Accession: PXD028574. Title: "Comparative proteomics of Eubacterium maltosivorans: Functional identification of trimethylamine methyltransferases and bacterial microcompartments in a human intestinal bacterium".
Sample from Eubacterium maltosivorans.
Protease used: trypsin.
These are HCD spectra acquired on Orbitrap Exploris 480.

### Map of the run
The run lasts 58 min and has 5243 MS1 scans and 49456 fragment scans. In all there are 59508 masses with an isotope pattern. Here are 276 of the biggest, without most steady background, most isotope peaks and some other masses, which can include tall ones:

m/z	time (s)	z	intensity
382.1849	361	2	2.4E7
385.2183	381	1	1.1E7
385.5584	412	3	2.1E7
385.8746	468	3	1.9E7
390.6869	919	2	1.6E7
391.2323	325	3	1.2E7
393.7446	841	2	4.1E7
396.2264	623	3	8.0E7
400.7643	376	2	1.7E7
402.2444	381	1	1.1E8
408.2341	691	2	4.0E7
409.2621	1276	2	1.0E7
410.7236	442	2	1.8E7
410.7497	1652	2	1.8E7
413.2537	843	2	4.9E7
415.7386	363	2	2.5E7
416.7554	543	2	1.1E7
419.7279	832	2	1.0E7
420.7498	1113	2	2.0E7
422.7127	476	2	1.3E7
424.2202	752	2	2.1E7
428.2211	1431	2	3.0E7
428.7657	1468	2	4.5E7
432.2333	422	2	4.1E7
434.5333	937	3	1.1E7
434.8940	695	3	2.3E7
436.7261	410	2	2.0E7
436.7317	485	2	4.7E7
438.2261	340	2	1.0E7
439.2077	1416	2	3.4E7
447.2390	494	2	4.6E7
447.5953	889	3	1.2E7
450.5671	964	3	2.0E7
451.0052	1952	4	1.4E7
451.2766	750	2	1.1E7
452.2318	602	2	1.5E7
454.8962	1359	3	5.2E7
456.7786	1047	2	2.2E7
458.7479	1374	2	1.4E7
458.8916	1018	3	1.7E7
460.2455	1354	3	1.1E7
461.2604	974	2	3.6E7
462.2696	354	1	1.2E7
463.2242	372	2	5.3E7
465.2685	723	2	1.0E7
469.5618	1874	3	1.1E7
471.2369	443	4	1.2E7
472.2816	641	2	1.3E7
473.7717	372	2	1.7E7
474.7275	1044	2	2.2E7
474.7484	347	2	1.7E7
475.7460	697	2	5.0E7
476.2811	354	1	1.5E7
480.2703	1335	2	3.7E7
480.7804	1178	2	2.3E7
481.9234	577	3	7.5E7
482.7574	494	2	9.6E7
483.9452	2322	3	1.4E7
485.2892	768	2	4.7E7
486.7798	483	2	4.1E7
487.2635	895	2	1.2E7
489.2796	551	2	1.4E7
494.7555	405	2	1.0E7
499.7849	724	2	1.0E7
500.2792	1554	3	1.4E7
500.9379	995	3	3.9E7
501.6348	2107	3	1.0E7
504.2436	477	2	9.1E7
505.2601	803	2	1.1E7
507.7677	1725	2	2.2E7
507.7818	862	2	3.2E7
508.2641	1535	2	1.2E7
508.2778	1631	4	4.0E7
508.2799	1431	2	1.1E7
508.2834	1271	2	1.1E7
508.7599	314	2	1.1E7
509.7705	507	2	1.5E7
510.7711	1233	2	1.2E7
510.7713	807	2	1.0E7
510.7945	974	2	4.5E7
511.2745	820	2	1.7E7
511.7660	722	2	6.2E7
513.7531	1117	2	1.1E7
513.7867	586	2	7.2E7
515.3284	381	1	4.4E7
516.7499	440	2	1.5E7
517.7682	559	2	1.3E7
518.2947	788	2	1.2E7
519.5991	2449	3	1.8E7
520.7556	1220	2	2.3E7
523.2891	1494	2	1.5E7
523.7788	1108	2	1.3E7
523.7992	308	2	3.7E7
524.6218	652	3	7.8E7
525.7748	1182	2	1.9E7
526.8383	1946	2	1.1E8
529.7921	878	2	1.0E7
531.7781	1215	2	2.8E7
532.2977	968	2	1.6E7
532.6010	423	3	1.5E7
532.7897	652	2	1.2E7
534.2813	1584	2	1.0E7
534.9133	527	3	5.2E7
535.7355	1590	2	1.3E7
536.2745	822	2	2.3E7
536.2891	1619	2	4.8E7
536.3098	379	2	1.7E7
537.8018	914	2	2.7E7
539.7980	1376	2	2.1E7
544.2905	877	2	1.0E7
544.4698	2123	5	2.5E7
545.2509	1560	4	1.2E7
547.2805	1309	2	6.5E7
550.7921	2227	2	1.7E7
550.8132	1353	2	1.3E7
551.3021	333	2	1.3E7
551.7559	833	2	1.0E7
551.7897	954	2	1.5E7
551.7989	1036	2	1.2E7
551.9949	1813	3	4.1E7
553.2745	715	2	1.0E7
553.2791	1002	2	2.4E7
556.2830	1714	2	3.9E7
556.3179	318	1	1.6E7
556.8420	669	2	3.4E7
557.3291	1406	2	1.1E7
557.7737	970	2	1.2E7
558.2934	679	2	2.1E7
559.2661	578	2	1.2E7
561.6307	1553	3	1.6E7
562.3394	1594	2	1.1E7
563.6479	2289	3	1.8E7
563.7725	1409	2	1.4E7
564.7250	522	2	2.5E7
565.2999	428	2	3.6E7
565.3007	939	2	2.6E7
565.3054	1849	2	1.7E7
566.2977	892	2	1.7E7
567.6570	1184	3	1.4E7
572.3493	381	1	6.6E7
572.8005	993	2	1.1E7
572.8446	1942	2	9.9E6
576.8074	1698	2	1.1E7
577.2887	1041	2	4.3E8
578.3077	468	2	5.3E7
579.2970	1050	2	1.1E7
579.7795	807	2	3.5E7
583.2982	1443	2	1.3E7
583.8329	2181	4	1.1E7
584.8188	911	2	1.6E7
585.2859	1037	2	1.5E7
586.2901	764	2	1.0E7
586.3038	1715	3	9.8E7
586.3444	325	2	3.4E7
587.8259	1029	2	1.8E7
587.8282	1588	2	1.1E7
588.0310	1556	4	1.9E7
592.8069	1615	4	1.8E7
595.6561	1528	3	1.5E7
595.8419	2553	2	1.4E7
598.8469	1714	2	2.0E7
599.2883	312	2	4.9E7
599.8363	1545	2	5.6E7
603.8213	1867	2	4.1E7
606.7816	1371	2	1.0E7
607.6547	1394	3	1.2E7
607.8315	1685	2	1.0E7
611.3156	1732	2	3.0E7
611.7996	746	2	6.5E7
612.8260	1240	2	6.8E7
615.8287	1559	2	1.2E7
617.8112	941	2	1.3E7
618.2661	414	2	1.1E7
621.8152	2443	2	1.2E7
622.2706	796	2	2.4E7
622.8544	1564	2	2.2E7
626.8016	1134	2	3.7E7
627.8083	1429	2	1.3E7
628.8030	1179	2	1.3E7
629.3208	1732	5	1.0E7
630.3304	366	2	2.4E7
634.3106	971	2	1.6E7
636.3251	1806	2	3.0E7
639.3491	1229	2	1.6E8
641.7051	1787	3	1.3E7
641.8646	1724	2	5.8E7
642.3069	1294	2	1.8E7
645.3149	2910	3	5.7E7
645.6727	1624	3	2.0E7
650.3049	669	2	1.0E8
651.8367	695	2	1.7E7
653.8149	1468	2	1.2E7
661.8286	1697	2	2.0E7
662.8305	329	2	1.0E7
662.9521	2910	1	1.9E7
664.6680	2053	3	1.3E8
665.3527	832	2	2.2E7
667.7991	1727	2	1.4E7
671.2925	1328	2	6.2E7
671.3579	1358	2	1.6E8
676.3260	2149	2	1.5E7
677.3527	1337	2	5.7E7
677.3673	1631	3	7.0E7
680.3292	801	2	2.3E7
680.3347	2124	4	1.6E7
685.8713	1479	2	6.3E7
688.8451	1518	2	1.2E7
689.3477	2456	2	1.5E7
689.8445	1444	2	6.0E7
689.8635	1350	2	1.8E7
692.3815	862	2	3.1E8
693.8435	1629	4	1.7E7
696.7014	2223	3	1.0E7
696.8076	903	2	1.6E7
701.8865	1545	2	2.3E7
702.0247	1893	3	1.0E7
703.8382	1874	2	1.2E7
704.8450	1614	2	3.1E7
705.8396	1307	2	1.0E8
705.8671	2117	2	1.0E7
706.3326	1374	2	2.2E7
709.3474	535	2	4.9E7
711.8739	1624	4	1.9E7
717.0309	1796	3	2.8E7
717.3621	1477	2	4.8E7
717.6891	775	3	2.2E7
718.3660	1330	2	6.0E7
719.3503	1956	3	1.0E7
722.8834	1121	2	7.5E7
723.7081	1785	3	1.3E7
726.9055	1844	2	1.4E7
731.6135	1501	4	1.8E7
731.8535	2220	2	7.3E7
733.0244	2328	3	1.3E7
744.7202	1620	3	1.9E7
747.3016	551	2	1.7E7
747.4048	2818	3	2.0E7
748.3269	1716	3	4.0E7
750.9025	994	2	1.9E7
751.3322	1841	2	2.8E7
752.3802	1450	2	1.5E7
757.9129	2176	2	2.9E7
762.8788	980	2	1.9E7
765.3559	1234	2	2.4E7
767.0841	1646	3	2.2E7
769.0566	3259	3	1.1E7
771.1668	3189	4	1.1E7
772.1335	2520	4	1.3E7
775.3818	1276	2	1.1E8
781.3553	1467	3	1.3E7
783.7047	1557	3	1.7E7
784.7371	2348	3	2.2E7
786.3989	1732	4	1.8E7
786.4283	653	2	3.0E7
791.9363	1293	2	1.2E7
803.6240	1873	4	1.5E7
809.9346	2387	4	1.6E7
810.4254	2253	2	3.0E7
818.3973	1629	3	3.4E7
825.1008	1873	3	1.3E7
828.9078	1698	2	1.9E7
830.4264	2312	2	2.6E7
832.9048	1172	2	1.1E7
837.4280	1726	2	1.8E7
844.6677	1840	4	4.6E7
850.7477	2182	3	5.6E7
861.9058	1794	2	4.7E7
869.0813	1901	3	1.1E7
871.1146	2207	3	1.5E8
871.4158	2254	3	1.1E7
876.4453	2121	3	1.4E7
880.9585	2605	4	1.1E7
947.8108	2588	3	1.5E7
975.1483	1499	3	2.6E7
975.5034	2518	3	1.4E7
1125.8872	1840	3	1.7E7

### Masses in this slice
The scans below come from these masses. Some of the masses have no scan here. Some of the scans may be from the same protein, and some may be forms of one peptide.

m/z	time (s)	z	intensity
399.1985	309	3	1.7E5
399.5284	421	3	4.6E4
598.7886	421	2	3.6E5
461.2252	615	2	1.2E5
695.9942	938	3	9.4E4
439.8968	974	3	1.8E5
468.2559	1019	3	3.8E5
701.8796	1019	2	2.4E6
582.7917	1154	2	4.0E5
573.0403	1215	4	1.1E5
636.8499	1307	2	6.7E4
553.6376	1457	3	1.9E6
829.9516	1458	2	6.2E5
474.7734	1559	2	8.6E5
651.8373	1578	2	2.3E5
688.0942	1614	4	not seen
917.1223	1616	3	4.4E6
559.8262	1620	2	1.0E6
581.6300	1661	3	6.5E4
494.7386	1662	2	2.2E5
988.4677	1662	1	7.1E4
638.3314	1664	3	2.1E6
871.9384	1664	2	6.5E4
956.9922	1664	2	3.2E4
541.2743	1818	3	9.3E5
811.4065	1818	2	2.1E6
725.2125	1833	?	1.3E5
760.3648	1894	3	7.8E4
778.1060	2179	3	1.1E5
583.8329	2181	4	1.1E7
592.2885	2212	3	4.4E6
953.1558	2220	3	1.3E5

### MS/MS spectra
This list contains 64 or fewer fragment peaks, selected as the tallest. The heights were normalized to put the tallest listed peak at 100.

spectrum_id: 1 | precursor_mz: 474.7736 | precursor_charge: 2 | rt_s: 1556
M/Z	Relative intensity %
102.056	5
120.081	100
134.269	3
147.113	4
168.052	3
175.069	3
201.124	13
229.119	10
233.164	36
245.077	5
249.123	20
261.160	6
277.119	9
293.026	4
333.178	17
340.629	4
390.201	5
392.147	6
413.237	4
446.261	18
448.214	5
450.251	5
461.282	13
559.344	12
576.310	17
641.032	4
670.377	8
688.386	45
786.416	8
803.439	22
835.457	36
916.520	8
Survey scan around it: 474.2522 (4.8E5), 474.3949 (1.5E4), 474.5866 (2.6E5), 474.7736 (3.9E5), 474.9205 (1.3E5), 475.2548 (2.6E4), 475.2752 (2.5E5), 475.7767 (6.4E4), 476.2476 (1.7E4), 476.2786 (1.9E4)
Assignment: LFEIIGEK
Reliability: firm, 99%
Protein: Gamma-glutamyl-gamma-aminobutyrate hydrolase family protein (CPZ25_006850, A0A4P9C6U4)
Annotated peaks: 120.08 Imm-F, 688.39 y6, 233.16 a2, 835.46 y7, 249.12 internal-FE-CO, 446.26 y4, 333.18 y3, 559.34 y5, 277.12 internal-FE, 670.38 y6-H2O, 261.16 b2, 102.06 Imm-E, 390.20 b3, 413.24 internal-EIIG, 147.11 y1

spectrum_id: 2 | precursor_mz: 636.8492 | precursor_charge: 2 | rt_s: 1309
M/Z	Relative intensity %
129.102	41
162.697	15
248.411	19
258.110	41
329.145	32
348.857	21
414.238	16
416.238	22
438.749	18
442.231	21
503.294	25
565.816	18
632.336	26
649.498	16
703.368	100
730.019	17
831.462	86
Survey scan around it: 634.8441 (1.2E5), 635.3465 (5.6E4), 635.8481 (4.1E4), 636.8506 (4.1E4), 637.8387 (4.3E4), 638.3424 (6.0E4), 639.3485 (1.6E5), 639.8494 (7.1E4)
Assignment: AADALKAEGISAR
Reliability: firm, 99%
Protein: Transketolase (CPZ25_010840, A0A4P9CAR2)
Annotated peaks: 703.37 y7, 831.46 y8, 258.11 b3, 329.15 b4, 632.34 y6, 503.29 y5, 416.24 y8++, 442.23 b5, 565.82 y11++, 414.24 a5

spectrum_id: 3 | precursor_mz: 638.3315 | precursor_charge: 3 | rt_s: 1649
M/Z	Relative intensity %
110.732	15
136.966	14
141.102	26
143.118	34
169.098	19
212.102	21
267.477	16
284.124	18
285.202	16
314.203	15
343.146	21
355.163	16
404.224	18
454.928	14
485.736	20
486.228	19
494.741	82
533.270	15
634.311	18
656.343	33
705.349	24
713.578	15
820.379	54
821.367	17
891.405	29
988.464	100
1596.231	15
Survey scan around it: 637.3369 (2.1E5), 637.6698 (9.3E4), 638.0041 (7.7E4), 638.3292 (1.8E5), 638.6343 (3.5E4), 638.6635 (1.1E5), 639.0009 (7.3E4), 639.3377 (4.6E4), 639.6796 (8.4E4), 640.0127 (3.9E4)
Assignment: AVPNMTVLVPADATETQR
Reliability: good, 90%
Protein: Transketolase (CPZ25_010840, A0A4P9CAR2)
Annotated peaks: 988.46 y9, 494.74 y9++, 820.38 y7, 143.12 a2, 656.34 internal-PNMTVL, 891.41 y8, 141.10 internal-PA-CO, 705.35 y6, 212.10 internal-PN, 485.74 y9-H2O++, 169.10 internal-PA, 486.23 y9-NH3++, 284.12 internal-PAD, 404.22 y3, 634.31 y5, 355.16 internal-PADA, 533.27 y4

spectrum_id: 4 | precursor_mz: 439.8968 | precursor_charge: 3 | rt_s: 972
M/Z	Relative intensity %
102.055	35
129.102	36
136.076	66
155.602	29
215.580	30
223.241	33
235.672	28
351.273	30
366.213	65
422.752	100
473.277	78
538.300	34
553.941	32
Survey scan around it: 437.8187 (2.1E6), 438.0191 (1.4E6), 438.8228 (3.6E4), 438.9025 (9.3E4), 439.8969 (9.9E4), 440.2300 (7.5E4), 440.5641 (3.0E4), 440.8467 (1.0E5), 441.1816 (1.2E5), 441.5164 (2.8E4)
Assignment: ENETLESALRR
Reliability: good, 90%
Protein: Small ribosomal subunit protein bS21 (rpsU, A0A4P9CBJ1)
Annotated peaks: 422.75 y7++, 473.28 y8++, 366.21 y6++, 102.06 a1

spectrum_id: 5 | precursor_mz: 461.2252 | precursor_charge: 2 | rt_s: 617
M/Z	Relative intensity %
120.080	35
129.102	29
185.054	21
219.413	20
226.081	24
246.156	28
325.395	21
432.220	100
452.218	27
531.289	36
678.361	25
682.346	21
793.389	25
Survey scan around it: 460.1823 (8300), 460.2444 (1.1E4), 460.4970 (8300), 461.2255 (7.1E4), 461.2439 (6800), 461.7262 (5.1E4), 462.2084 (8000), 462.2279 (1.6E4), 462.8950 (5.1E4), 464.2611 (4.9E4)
Assignment: QDFVGEAR
Reliability: firm, 99%
Protein: Thiamine-phosphate synthase (thiE, A0A4P9C6D8)
Annotated peaks: 432.22 y4, 531.29 y5, 120.08 Imm-F, 246.16 y2, 452.22 parent-H2O++, 678.36 y6, 793.39 y7, 226.08 b2-H2O

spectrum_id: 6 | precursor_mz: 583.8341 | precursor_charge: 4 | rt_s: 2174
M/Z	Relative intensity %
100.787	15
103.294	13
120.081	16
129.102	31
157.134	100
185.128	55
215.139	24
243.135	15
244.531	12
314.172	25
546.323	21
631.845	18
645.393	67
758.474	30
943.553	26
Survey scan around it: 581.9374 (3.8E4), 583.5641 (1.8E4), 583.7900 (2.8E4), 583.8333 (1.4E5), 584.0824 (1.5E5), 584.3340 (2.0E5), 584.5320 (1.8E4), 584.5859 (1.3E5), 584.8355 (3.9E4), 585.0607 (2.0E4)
Assignment: ALELLEKYNLTTNAIVEAAKK
Reliability: good, 90%
Protein: Transketolase (CPZ25_010840, A0A4P9CAR2)
Annotated peaks: 157.13 a2, 645.39 y6, 185.13 b2, 129.10 y1-H2O, 758.47 y7, 943.55 y9, 314.17 b3, 215.14 internal-LT, 546.32 y5, 243.14 internal-LE

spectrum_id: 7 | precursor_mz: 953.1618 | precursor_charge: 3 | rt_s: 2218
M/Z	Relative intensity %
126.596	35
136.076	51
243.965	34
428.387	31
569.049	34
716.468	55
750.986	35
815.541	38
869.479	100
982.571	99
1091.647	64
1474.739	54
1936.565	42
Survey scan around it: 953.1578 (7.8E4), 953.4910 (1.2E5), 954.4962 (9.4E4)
Assignment: LGRLDTNVIFDDDYEFEVGKAVTLK
Reliability: good, 90%
Protein: Transketolase (CPZ25_010840, A0A4P9CAR2)
Annotated peaks: 869.48 b8, 982.57 b9, 1091.65 y10, 716.47 y7, 1474.74 b13, 136.08 Imm-Y, 815.54 y8

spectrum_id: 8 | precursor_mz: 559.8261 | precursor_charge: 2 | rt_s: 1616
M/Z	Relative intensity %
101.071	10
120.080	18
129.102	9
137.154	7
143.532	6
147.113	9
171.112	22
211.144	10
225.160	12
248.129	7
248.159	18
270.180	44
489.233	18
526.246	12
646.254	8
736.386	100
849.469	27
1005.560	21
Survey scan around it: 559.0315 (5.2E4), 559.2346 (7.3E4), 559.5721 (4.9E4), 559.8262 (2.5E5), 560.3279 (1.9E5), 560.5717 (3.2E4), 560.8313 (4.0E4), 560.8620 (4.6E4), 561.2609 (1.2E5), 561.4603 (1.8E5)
Assignment: IGVLPLYDTK
Reliability: firm, 99%
Protein: Gamma-glutamyl-gamma-aminobutyrate hydrolase family protein (CPZ25_006850, A0A4P9C6U4)
Annotated peaks: 736.39 y6, 270.18 b3, 849.47 y7, 171.11 b2, 1005.56 y9, 489.23 internal-PLYD, 248.16 y2, 526.25 y4, 211.14 internal-LP, 147.11 y1, 129.10 y1-H2O

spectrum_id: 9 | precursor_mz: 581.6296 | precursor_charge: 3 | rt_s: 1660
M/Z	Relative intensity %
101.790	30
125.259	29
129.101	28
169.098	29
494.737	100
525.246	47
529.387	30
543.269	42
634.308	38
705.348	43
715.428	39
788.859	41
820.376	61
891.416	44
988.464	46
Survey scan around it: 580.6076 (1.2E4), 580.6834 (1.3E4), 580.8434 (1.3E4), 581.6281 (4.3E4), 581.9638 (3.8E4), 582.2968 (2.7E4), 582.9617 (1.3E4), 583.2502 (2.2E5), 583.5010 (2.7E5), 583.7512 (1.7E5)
Against scan 3, the neutral mass is about 170.11 Da lighter. Shared peaks include that scan's y5, y6, y7, y8, y9 and y9++.
Assignment: PNMTVLVPADATETQR
Reliability: good, 90%
Protein: Transketolase (CPZ25_010840, A0A4P9CAR2)
Annotated peaks: 494.74 y9++, 820.38 y7, 525.25 b5-H2O, 988.46 y9, 891.42 y8, 705.35 y6, 634.31 y5

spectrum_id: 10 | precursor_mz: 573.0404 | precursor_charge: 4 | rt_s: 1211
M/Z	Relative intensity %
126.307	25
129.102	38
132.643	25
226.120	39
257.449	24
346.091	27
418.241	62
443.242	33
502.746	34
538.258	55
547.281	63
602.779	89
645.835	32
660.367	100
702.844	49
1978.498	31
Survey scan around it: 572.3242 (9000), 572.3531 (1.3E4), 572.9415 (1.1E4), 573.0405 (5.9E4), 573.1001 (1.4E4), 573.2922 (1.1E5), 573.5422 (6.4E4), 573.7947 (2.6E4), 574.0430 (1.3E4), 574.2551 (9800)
Assignment: VNSMHHQGIAELSPQLEATAR
Reliability: good, 90%
Protein: Gamma-glutamyl-gamma-aminobutyrate hydrolase family protein (CPZ25_006850, A0A4P9C6U4)
Annotated peaks: 660.37 y6, 602.78 b11++, 547.28 y5, 418.24 y4, 538.26 b10++, 702.84 b13++, 226.12 internal-PQ, 443.24 y8++

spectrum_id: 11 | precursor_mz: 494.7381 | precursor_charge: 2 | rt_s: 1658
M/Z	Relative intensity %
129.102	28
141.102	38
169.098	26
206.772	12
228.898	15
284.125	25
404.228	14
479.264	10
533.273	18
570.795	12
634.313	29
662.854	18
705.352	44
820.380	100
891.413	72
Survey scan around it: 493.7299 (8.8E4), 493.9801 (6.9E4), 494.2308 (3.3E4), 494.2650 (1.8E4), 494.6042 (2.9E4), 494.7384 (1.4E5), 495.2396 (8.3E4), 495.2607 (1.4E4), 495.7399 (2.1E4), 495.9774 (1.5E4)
Compared with scan 9, the neutral mass is about 754.41 Da lighter. The two peak together, so the shorter may have broken off the longer in the ion source. Recurring here: scan 9's y5, y6, y7 and y8.
Assignment: PADATETQR
Reliability: firm, 99%
Protein: Transketolase (CPZ25_010840, A0A4P9CAR2)
Annotated peaks: 820.38 y7, 891.41 y8, 705.35 y6, 141.10 a2, 634.31 y5, 169.10 b2, 284.13 b3, 533.27 y4, 404.23 y3

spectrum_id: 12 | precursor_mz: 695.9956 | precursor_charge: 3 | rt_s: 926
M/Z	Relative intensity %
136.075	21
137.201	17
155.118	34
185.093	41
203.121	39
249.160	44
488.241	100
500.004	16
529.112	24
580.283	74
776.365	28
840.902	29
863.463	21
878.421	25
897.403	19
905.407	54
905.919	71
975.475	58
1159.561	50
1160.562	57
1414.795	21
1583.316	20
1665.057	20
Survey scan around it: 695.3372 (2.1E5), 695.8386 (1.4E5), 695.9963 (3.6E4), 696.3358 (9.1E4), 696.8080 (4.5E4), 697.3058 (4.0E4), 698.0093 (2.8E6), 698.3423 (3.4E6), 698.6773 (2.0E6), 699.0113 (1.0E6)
Assignment: YIEESIEEKDREENFR
Reliability: tentative, 60%
Protein: V-type ATP synthase subunit D (atpD, A0A4P9C7C2), if the peptide is right
Annotated peaks: 905.41 y14++, 249.16 a2, 840.90 y13++, 776.37 y12++, 136.08 Imm-Y

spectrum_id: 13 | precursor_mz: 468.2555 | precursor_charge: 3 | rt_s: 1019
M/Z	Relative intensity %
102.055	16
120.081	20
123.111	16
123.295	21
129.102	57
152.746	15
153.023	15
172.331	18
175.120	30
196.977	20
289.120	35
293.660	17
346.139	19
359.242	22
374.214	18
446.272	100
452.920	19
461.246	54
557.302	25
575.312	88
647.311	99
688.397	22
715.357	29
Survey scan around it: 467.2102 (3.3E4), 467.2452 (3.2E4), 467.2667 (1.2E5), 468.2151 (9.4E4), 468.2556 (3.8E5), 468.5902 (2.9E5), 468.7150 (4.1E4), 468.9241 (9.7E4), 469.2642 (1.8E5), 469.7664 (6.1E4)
Assignment: IKENETLESALR
Reliability: good, 90%
Protein: Small ribosomal subunit protein bS21 (rpsU, A0A4P9CBJ1)
Annotated peaks: 446.27 y4, 575.31 y5, 175.12 y1, 715.36 b6, 557.30 y5-H2O, 359.24 y3, 688.40 y6, 102.06 Imm-E

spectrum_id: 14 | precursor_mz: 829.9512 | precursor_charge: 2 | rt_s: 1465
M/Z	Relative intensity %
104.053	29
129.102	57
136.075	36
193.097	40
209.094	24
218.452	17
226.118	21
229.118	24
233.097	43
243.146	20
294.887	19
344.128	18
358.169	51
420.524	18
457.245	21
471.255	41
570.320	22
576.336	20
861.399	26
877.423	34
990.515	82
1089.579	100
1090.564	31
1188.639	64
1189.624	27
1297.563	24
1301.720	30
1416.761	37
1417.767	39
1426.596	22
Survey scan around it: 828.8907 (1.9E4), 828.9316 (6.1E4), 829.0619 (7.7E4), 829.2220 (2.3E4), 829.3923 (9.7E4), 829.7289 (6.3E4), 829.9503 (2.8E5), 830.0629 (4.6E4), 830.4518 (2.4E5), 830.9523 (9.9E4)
Assignment: NKDIVVLDADLSGATK
Reliability: good, 90%
Protein: Transketolase (CPZ25_010840, A0A4P9CAR2)
Annotated peaks: 1089.58 y11, 990.52 y10, 1188.64 y12, 129.10 y1-H2O, 358.17 b3, 471.26 b4, 1417.77 y14 isotope, 1416.76 y14, 877.42 y9, 1301.72 y13, 229.12 internal-DI, 570.32 b5, 226.12 b2-NH3, 243.15 b2, 576.34 y6

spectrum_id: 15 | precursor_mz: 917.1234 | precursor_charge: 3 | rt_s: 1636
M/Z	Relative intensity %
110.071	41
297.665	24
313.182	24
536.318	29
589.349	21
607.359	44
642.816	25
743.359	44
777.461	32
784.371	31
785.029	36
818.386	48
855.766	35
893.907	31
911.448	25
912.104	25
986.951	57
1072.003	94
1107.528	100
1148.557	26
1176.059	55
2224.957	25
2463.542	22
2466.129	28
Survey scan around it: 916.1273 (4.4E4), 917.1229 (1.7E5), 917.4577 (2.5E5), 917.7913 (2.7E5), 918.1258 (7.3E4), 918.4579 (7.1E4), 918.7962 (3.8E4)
Assignment: IALTHAGISVGEDGGSHQSVEDVALMR
Reliability: good, 90%
Protein: Transketolase (CPZ25_010840, A0A4P9CAR2)
Annotated peaks: 1107.53 y22++, 1072.00 y21++, 986.95 y19++, 1176.06 y23++, 607.36 b6, 743.36 y14++, 110.07 Imm-H, 777.46 b8, 893.91 y17++, 536.32 b5, 911.45 parent-NH3+++, 642.82 y11++, 589.35 y5

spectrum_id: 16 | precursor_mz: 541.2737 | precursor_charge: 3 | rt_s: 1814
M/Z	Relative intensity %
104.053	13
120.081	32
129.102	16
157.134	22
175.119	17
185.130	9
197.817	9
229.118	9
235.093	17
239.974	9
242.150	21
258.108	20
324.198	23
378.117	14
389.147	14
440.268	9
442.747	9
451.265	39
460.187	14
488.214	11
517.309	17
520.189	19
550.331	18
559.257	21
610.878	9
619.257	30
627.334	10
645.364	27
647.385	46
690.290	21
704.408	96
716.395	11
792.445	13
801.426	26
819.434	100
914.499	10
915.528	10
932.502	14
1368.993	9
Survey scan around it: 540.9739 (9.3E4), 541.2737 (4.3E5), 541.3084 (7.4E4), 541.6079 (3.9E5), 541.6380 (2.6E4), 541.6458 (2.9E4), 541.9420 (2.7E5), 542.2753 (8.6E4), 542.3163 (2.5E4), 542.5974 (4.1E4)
Assignment: MMDAAVAIDGPVYIR
Reliability: firm, 99%
Protein: Transketolase (CPZ25_010840, A0A4P9CAR2)
Annotated peaks: 819.43 y7, 704.41 y6, 647.39 y5, 451.27 y3, 619.26 b6, 801.43 y7-H2O, 324.20 y5++, 157.13 internal-AI-CO, 690.29 b7, 242.15 internal-AAV, 258.11 internal-DAA, 520.19 b5, 550.33 y4, 175.12 y1, 235.09 a2, 378.12 b3, 932.50 y8, 389.15 internal-MDAA, 104.05 Imm-M, 914.50 y8-H2O, 185.13 internal-AI, 229.12 internal-ID

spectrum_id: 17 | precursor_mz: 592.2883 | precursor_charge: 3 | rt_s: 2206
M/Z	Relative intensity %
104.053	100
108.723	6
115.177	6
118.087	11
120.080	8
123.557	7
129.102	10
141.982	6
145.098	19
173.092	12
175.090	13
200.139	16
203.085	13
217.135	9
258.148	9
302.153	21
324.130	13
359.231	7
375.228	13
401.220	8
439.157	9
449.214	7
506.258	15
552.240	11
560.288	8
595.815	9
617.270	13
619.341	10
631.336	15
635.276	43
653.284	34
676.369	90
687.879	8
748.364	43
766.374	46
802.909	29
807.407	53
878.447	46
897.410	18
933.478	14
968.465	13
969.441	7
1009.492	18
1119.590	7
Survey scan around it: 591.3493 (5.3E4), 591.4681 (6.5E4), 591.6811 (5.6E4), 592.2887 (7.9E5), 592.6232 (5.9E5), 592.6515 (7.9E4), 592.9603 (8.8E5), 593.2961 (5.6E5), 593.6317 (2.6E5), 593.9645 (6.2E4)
Assignment: EGHDLTIMAMGLMVEK
Reliability: firm, 99%
Protein: Transketolase (CPZ25_010840, A0A4P9CAR2)
Annotated peaks: 104.05 Imm-M, 676.37 y6, 807.41 y7, 878.45 y8, 766.37 b7, 635.28 b6-H2O, 748.36 b7-H2O, 653.28 b6, 302.15 internal-MGL, 897.41 b8, 1009.49 y9, 506.26 y4, 175.09 internal-MA-CO, 203.09 internal-MA, 375.23 y3, 324.13 b3, 968.47 b9, 552.24 b5, 129.10 y1-H2O, 619.34 y5, 439.16 b4, 258.15 y2-H2O, 401.22 internal-GLMV, 449.21 b8++

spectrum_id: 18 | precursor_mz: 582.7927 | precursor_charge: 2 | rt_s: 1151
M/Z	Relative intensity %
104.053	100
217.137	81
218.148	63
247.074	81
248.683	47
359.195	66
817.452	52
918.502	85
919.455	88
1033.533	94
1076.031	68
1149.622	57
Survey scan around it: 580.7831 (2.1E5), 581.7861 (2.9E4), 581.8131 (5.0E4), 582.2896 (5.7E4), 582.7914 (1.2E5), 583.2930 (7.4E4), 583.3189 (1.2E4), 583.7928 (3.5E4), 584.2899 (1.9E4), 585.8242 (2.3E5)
Assignment: MDTMNQIIAK
Reliability: good, 90%
Protein: XRE family transcriptional regulator (CPZ25_000605, A0A4P9C5P6)
Annotated peaks: 104.05 Imm-M, 1033.53 y9, 918.50 y8, 247.07 b2, 218.15 y2, 817.45 y7

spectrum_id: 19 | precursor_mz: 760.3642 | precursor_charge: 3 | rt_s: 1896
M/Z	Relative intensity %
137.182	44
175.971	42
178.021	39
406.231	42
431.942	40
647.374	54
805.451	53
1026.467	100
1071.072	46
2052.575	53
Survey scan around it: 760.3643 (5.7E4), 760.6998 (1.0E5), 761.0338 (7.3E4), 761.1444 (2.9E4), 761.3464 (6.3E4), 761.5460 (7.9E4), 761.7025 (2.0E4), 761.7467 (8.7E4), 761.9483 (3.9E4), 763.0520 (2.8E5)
Assignment: HFNAGIAEADLM(ox)GMSAGLATTGK
Reliability: tentative, 40%
Alternative assignments: HFNAGIAEADLMGM(ox)SAGLATTGK [speculative, 20%]
Too few site-determining ions to place the modification firmly.
Protein: Transketolase (CPZ25_010840, A0A4P9CAR2), if the peptide is right
Annotated peaks, assuming the first: 1026.47 b10, 647.37 y7, 805.45 y9, 406.23 y4

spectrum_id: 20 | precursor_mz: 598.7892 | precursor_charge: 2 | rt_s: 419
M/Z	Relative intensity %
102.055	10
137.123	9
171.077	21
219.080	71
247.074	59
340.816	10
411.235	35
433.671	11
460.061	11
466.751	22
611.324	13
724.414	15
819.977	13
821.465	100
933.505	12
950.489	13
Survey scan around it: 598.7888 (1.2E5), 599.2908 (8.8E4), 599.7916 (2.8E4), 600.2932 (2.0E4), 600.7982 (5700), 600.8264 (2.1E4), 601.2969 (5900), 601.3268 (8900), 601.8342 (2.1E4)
Assignment: DMEPIQHAQK
Reliability: good, 90%
Protein: Gamma-glutamyl-gamma-aminobutyrate hydrolase family protein (CPZ25_006850, A0A4P9C6U4)
Annotated peaks: 821.47 y7, 219.08 a2, 247.07 b2, 411.24 y7++, 466.75 y8-H2O++, 724.41 y6, 950.49 y8, 611.32 y5, 102.06 Imm-E

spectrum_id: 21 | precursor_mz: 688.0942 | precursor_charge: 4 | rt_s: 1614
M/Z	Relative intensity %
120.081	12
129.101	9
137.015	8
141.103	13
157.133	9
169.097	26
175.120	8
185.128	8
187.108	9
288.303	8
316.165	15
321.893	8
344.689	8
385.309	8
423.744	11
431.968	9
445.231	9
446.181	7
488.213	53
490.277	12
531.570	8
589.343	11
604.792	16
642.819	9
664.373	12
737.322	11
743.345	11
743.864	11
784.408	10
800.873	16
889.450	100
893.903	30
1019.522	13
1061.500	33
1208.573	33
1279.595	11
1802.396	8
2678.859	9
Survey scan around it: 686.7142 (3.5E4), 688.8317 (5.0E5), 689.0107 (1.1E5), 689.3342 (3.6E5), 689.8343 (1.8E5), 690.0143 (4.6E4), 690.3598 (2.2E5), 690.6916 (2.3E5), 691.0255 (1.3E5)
Same neutral mass as scan 15, in a different charge state and at about the same time. Shared peaks include scan 15's y5, y11++, y14++ and y17++.
Assignment: IALTHAGISVGEDGGSHQSVEDVALMR
Reliability: good, 90%
Protein: Transketolase (CPZ25_010840, A0A4P9CAR2)
Annotated peaks: 893.90 y17++, 800.87 y15++, 1019.52 y9, 664.37 b7, 490.28 y4, 1279.60 b26-NH3++, 423.74 b9-H2O++, 743.35 y14++, 589.34 y5, 157.13 a2, 642.82 y11++, 175.12 y1, 185.13 b2
Probably co-isolated: PAFGDPFAGNVER [z=2] - 169.10 b2, 316.17 b3, 488.21 b5, 889.45 y8, 1061.50 y10

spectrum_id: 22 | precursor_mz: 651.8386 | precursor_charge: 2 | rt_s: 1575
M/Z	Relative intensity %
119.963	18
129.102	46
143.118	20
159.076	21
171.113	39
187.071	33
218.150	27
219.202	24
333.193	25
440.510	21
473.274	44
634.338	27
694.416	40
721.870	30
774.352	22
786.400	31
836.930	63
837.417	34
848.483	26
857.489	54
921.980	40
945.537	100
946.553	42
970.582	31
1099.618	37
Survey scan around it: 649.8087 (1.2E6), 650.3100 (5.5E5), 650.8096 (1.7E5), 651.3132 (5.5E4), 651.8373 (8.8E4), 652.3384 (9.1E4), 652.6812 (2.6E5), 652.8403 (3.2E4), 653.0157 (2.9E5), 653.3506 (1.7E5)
Assignment: GEGNPTISTLWK
Reliability: good, 90%
Protein: XRE family transcriptional regulator (CPZ25_000605, A0A4P9C5P6)
Annotated peaks: 945.54 y8, 129.10 y1-H2O, 473.27 y8++, 187.07 b2, 848.48 y7, 333.19 y2, 159.08 a2

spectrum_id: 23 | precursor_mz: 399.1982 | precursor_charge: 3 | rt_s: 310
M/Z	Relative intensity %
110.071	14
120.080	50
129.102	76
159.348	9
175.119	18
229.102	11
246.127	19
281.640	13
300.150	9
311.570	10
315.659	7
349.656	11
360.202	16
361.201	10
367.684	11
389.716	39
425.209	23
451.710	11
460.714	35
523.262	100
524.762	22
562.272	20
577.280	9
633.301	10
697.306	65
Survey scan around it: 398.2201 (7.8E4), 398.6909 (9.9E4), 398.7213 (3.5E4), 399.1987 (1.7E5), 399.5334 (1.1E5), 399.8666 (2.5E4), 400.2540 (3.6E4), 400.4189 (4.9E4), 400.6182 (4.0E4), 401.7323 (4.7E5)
Assignment: FKADTAHSYR
Reliability: firm, 99%
Protein: XRE family transcriptional regulator (CPZ25_000605, A0A4P9C5P6)
Annotated peaks: 120.08 Imm-F, 460.71 y8++, 425.21 y3, 524.76 y9++, 562.27 y4, 175.12 y1, 110.07 Imm-H, 281.64 y4++, 451.71 y8-H2O++, 367.68 y6++

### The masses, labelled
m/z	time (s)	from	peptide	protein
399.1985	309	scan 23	FKADTAHSYR	XRE family transcriptional regulator (A0A4P9C5P6)
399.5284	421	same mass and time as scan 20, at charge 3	DMEPIQHAQK	Gamma-glutamyl-gamma-aminobutyrate hydrolase family protein (A0A4P9C6U4)
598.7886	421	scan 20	DMEPIQHAQK	Gamma-glutamyl-gamma-aminobutyrate hydrolase family protein (A0A4P9C6U4)
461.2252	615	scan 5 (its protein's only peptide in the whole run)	QDFVGEAR	thiE (rests on one peptide)
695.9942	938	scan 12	YIEESIEEKDREENFR (uncertain)	atpD, if the peptide is right
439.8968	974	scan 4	ENETLESALRR	rpsU
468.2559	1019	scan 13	IKENETLESALR	rpsU
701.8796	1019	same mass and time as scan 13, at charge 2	IKENETLESALR	rpsU
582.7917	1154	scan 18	MDTMNQIIAK	XRE family transcriptional regulator (A0A4P9C5P6)
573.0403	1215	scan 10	VNSMHHQGIAELSPQLEATAR	Gamma-glutamyl-gamma-aminobutyrate hydrolase family protein (A0A4P9C6U4)
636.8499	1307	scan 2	AADALKAEGISAR	Transketolase (A0A4P9CAR2)
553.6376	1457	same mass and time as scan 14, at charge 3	NKDIVVLDADLSGATK	Transketolase (A0A4P9CAR2)
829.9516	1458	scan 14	NKDIVVLDADLSGATK	Transketolase (A0A4P9CAR2)
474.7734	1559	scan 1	LFEIIGEK	Gamma-glutamyl-gamma-aminobutyrate hydrolase family protein (A0A4P9C6U4)
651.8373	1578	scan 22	GEGNPTISTLWK	XRE family transcriptional regulator (A0A4P9C5P6)
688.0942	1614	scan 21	IALTHAGISVGEDGGSHQSVEDVALMR	Transketolase (A0A4P9CAR2)
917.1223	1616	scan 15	IALTHAGISVGEDGGSHQSVEDVALMR	Transketolase (A0A4P9CAR2)
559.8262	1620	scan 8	IGVLPLYDTK	Gamma-glutamyl-gamma-aminobutyrate hydrolase family protein (A0A4P9C6U4)
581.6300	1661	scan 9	PNMTVLVPADATETQR	Transketolase (A0A4P9CAR2)
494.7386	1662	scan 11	PADATETQR	Transketolase (A0A4P9CAR2)
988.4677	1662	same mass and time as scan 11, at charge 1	PADATETQR	Transketolase (A0A4P9CAR2)
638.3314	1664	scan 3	AVPNMTVLVPADATETQR	Transketolase (A0A4P9CAR2)
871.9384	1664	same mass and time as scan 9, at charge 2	PNMTVLVPADATETQR	Transketolase (A0A4P9CAR2)
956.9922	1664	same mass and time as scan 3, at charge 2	AVPNMTVLVPADATETQR	Transketolase (A0A4P9CAR2)
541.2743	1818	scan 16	MMDAAVAIDGPVYIR	Transketolase (A0A4P9CAR2)
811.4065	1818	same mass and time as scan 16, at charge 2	MMDAAVAIDGPVYIR	Transketolase (A0A4P9CAR2)
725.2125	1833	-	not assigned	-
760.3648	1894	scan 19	HFNAGIAEADLM(ox)GMSAGLATTGK (only a guess)	Transketolase (A0A4P9CAR2), if the peptide is right
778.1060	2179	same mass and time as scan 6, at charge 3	ALELLEKYNLTTNAIVEAAKK	Transketolase (A0A4P9CAR2)
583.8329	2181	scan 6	ALELLEKYNLTTNAIVEAAKK	Transketolase (A0A4P9CAR2)
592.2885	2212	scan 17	EGHDLTIMAMGLMVEK	Transketolase (A0A4P9CAR2)
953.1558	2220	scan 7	LGRLDTNVIFDDDYEFEVGKAVTLK	Transketolase (A0A4P9CAR2)

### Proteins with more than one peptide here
- Scans 1, 8, 10 and 20: 4 peptides of Gamma-glutamyl-gamma-aminobutyrate hydrolase family protein (CPZ25_006850, A0A4P9C6U4). These scans cover residues 7-16, 137-146, 164-171 and 175-195 of its 244 residues.
- Scans 2, 3, 6, 7, 9, 11, 14, 15, 16, 17 and 21: 10 peptides of Transketolase (CPZ25_010840, A0A4P9CAR2). These scans cover residues 21-36, 102-202, 206-218 and 286-306 of its 313 residues. Scan 19 may belong here too.
- Scans 4 and 13: 2 peptides of Small ribosomal subunit protein bS21 (rpsU, A0A4P9CBJ1). These scans cover residues 6-18 of its 60 residues.
- Scans 18, 22 and 23: 3 peptides of XRE family transcriptional regulator (CPZ25_000605, A0A4P9C5P6). These scans cover residues 1-10, 43-54 and 158-167 of its 183 residues.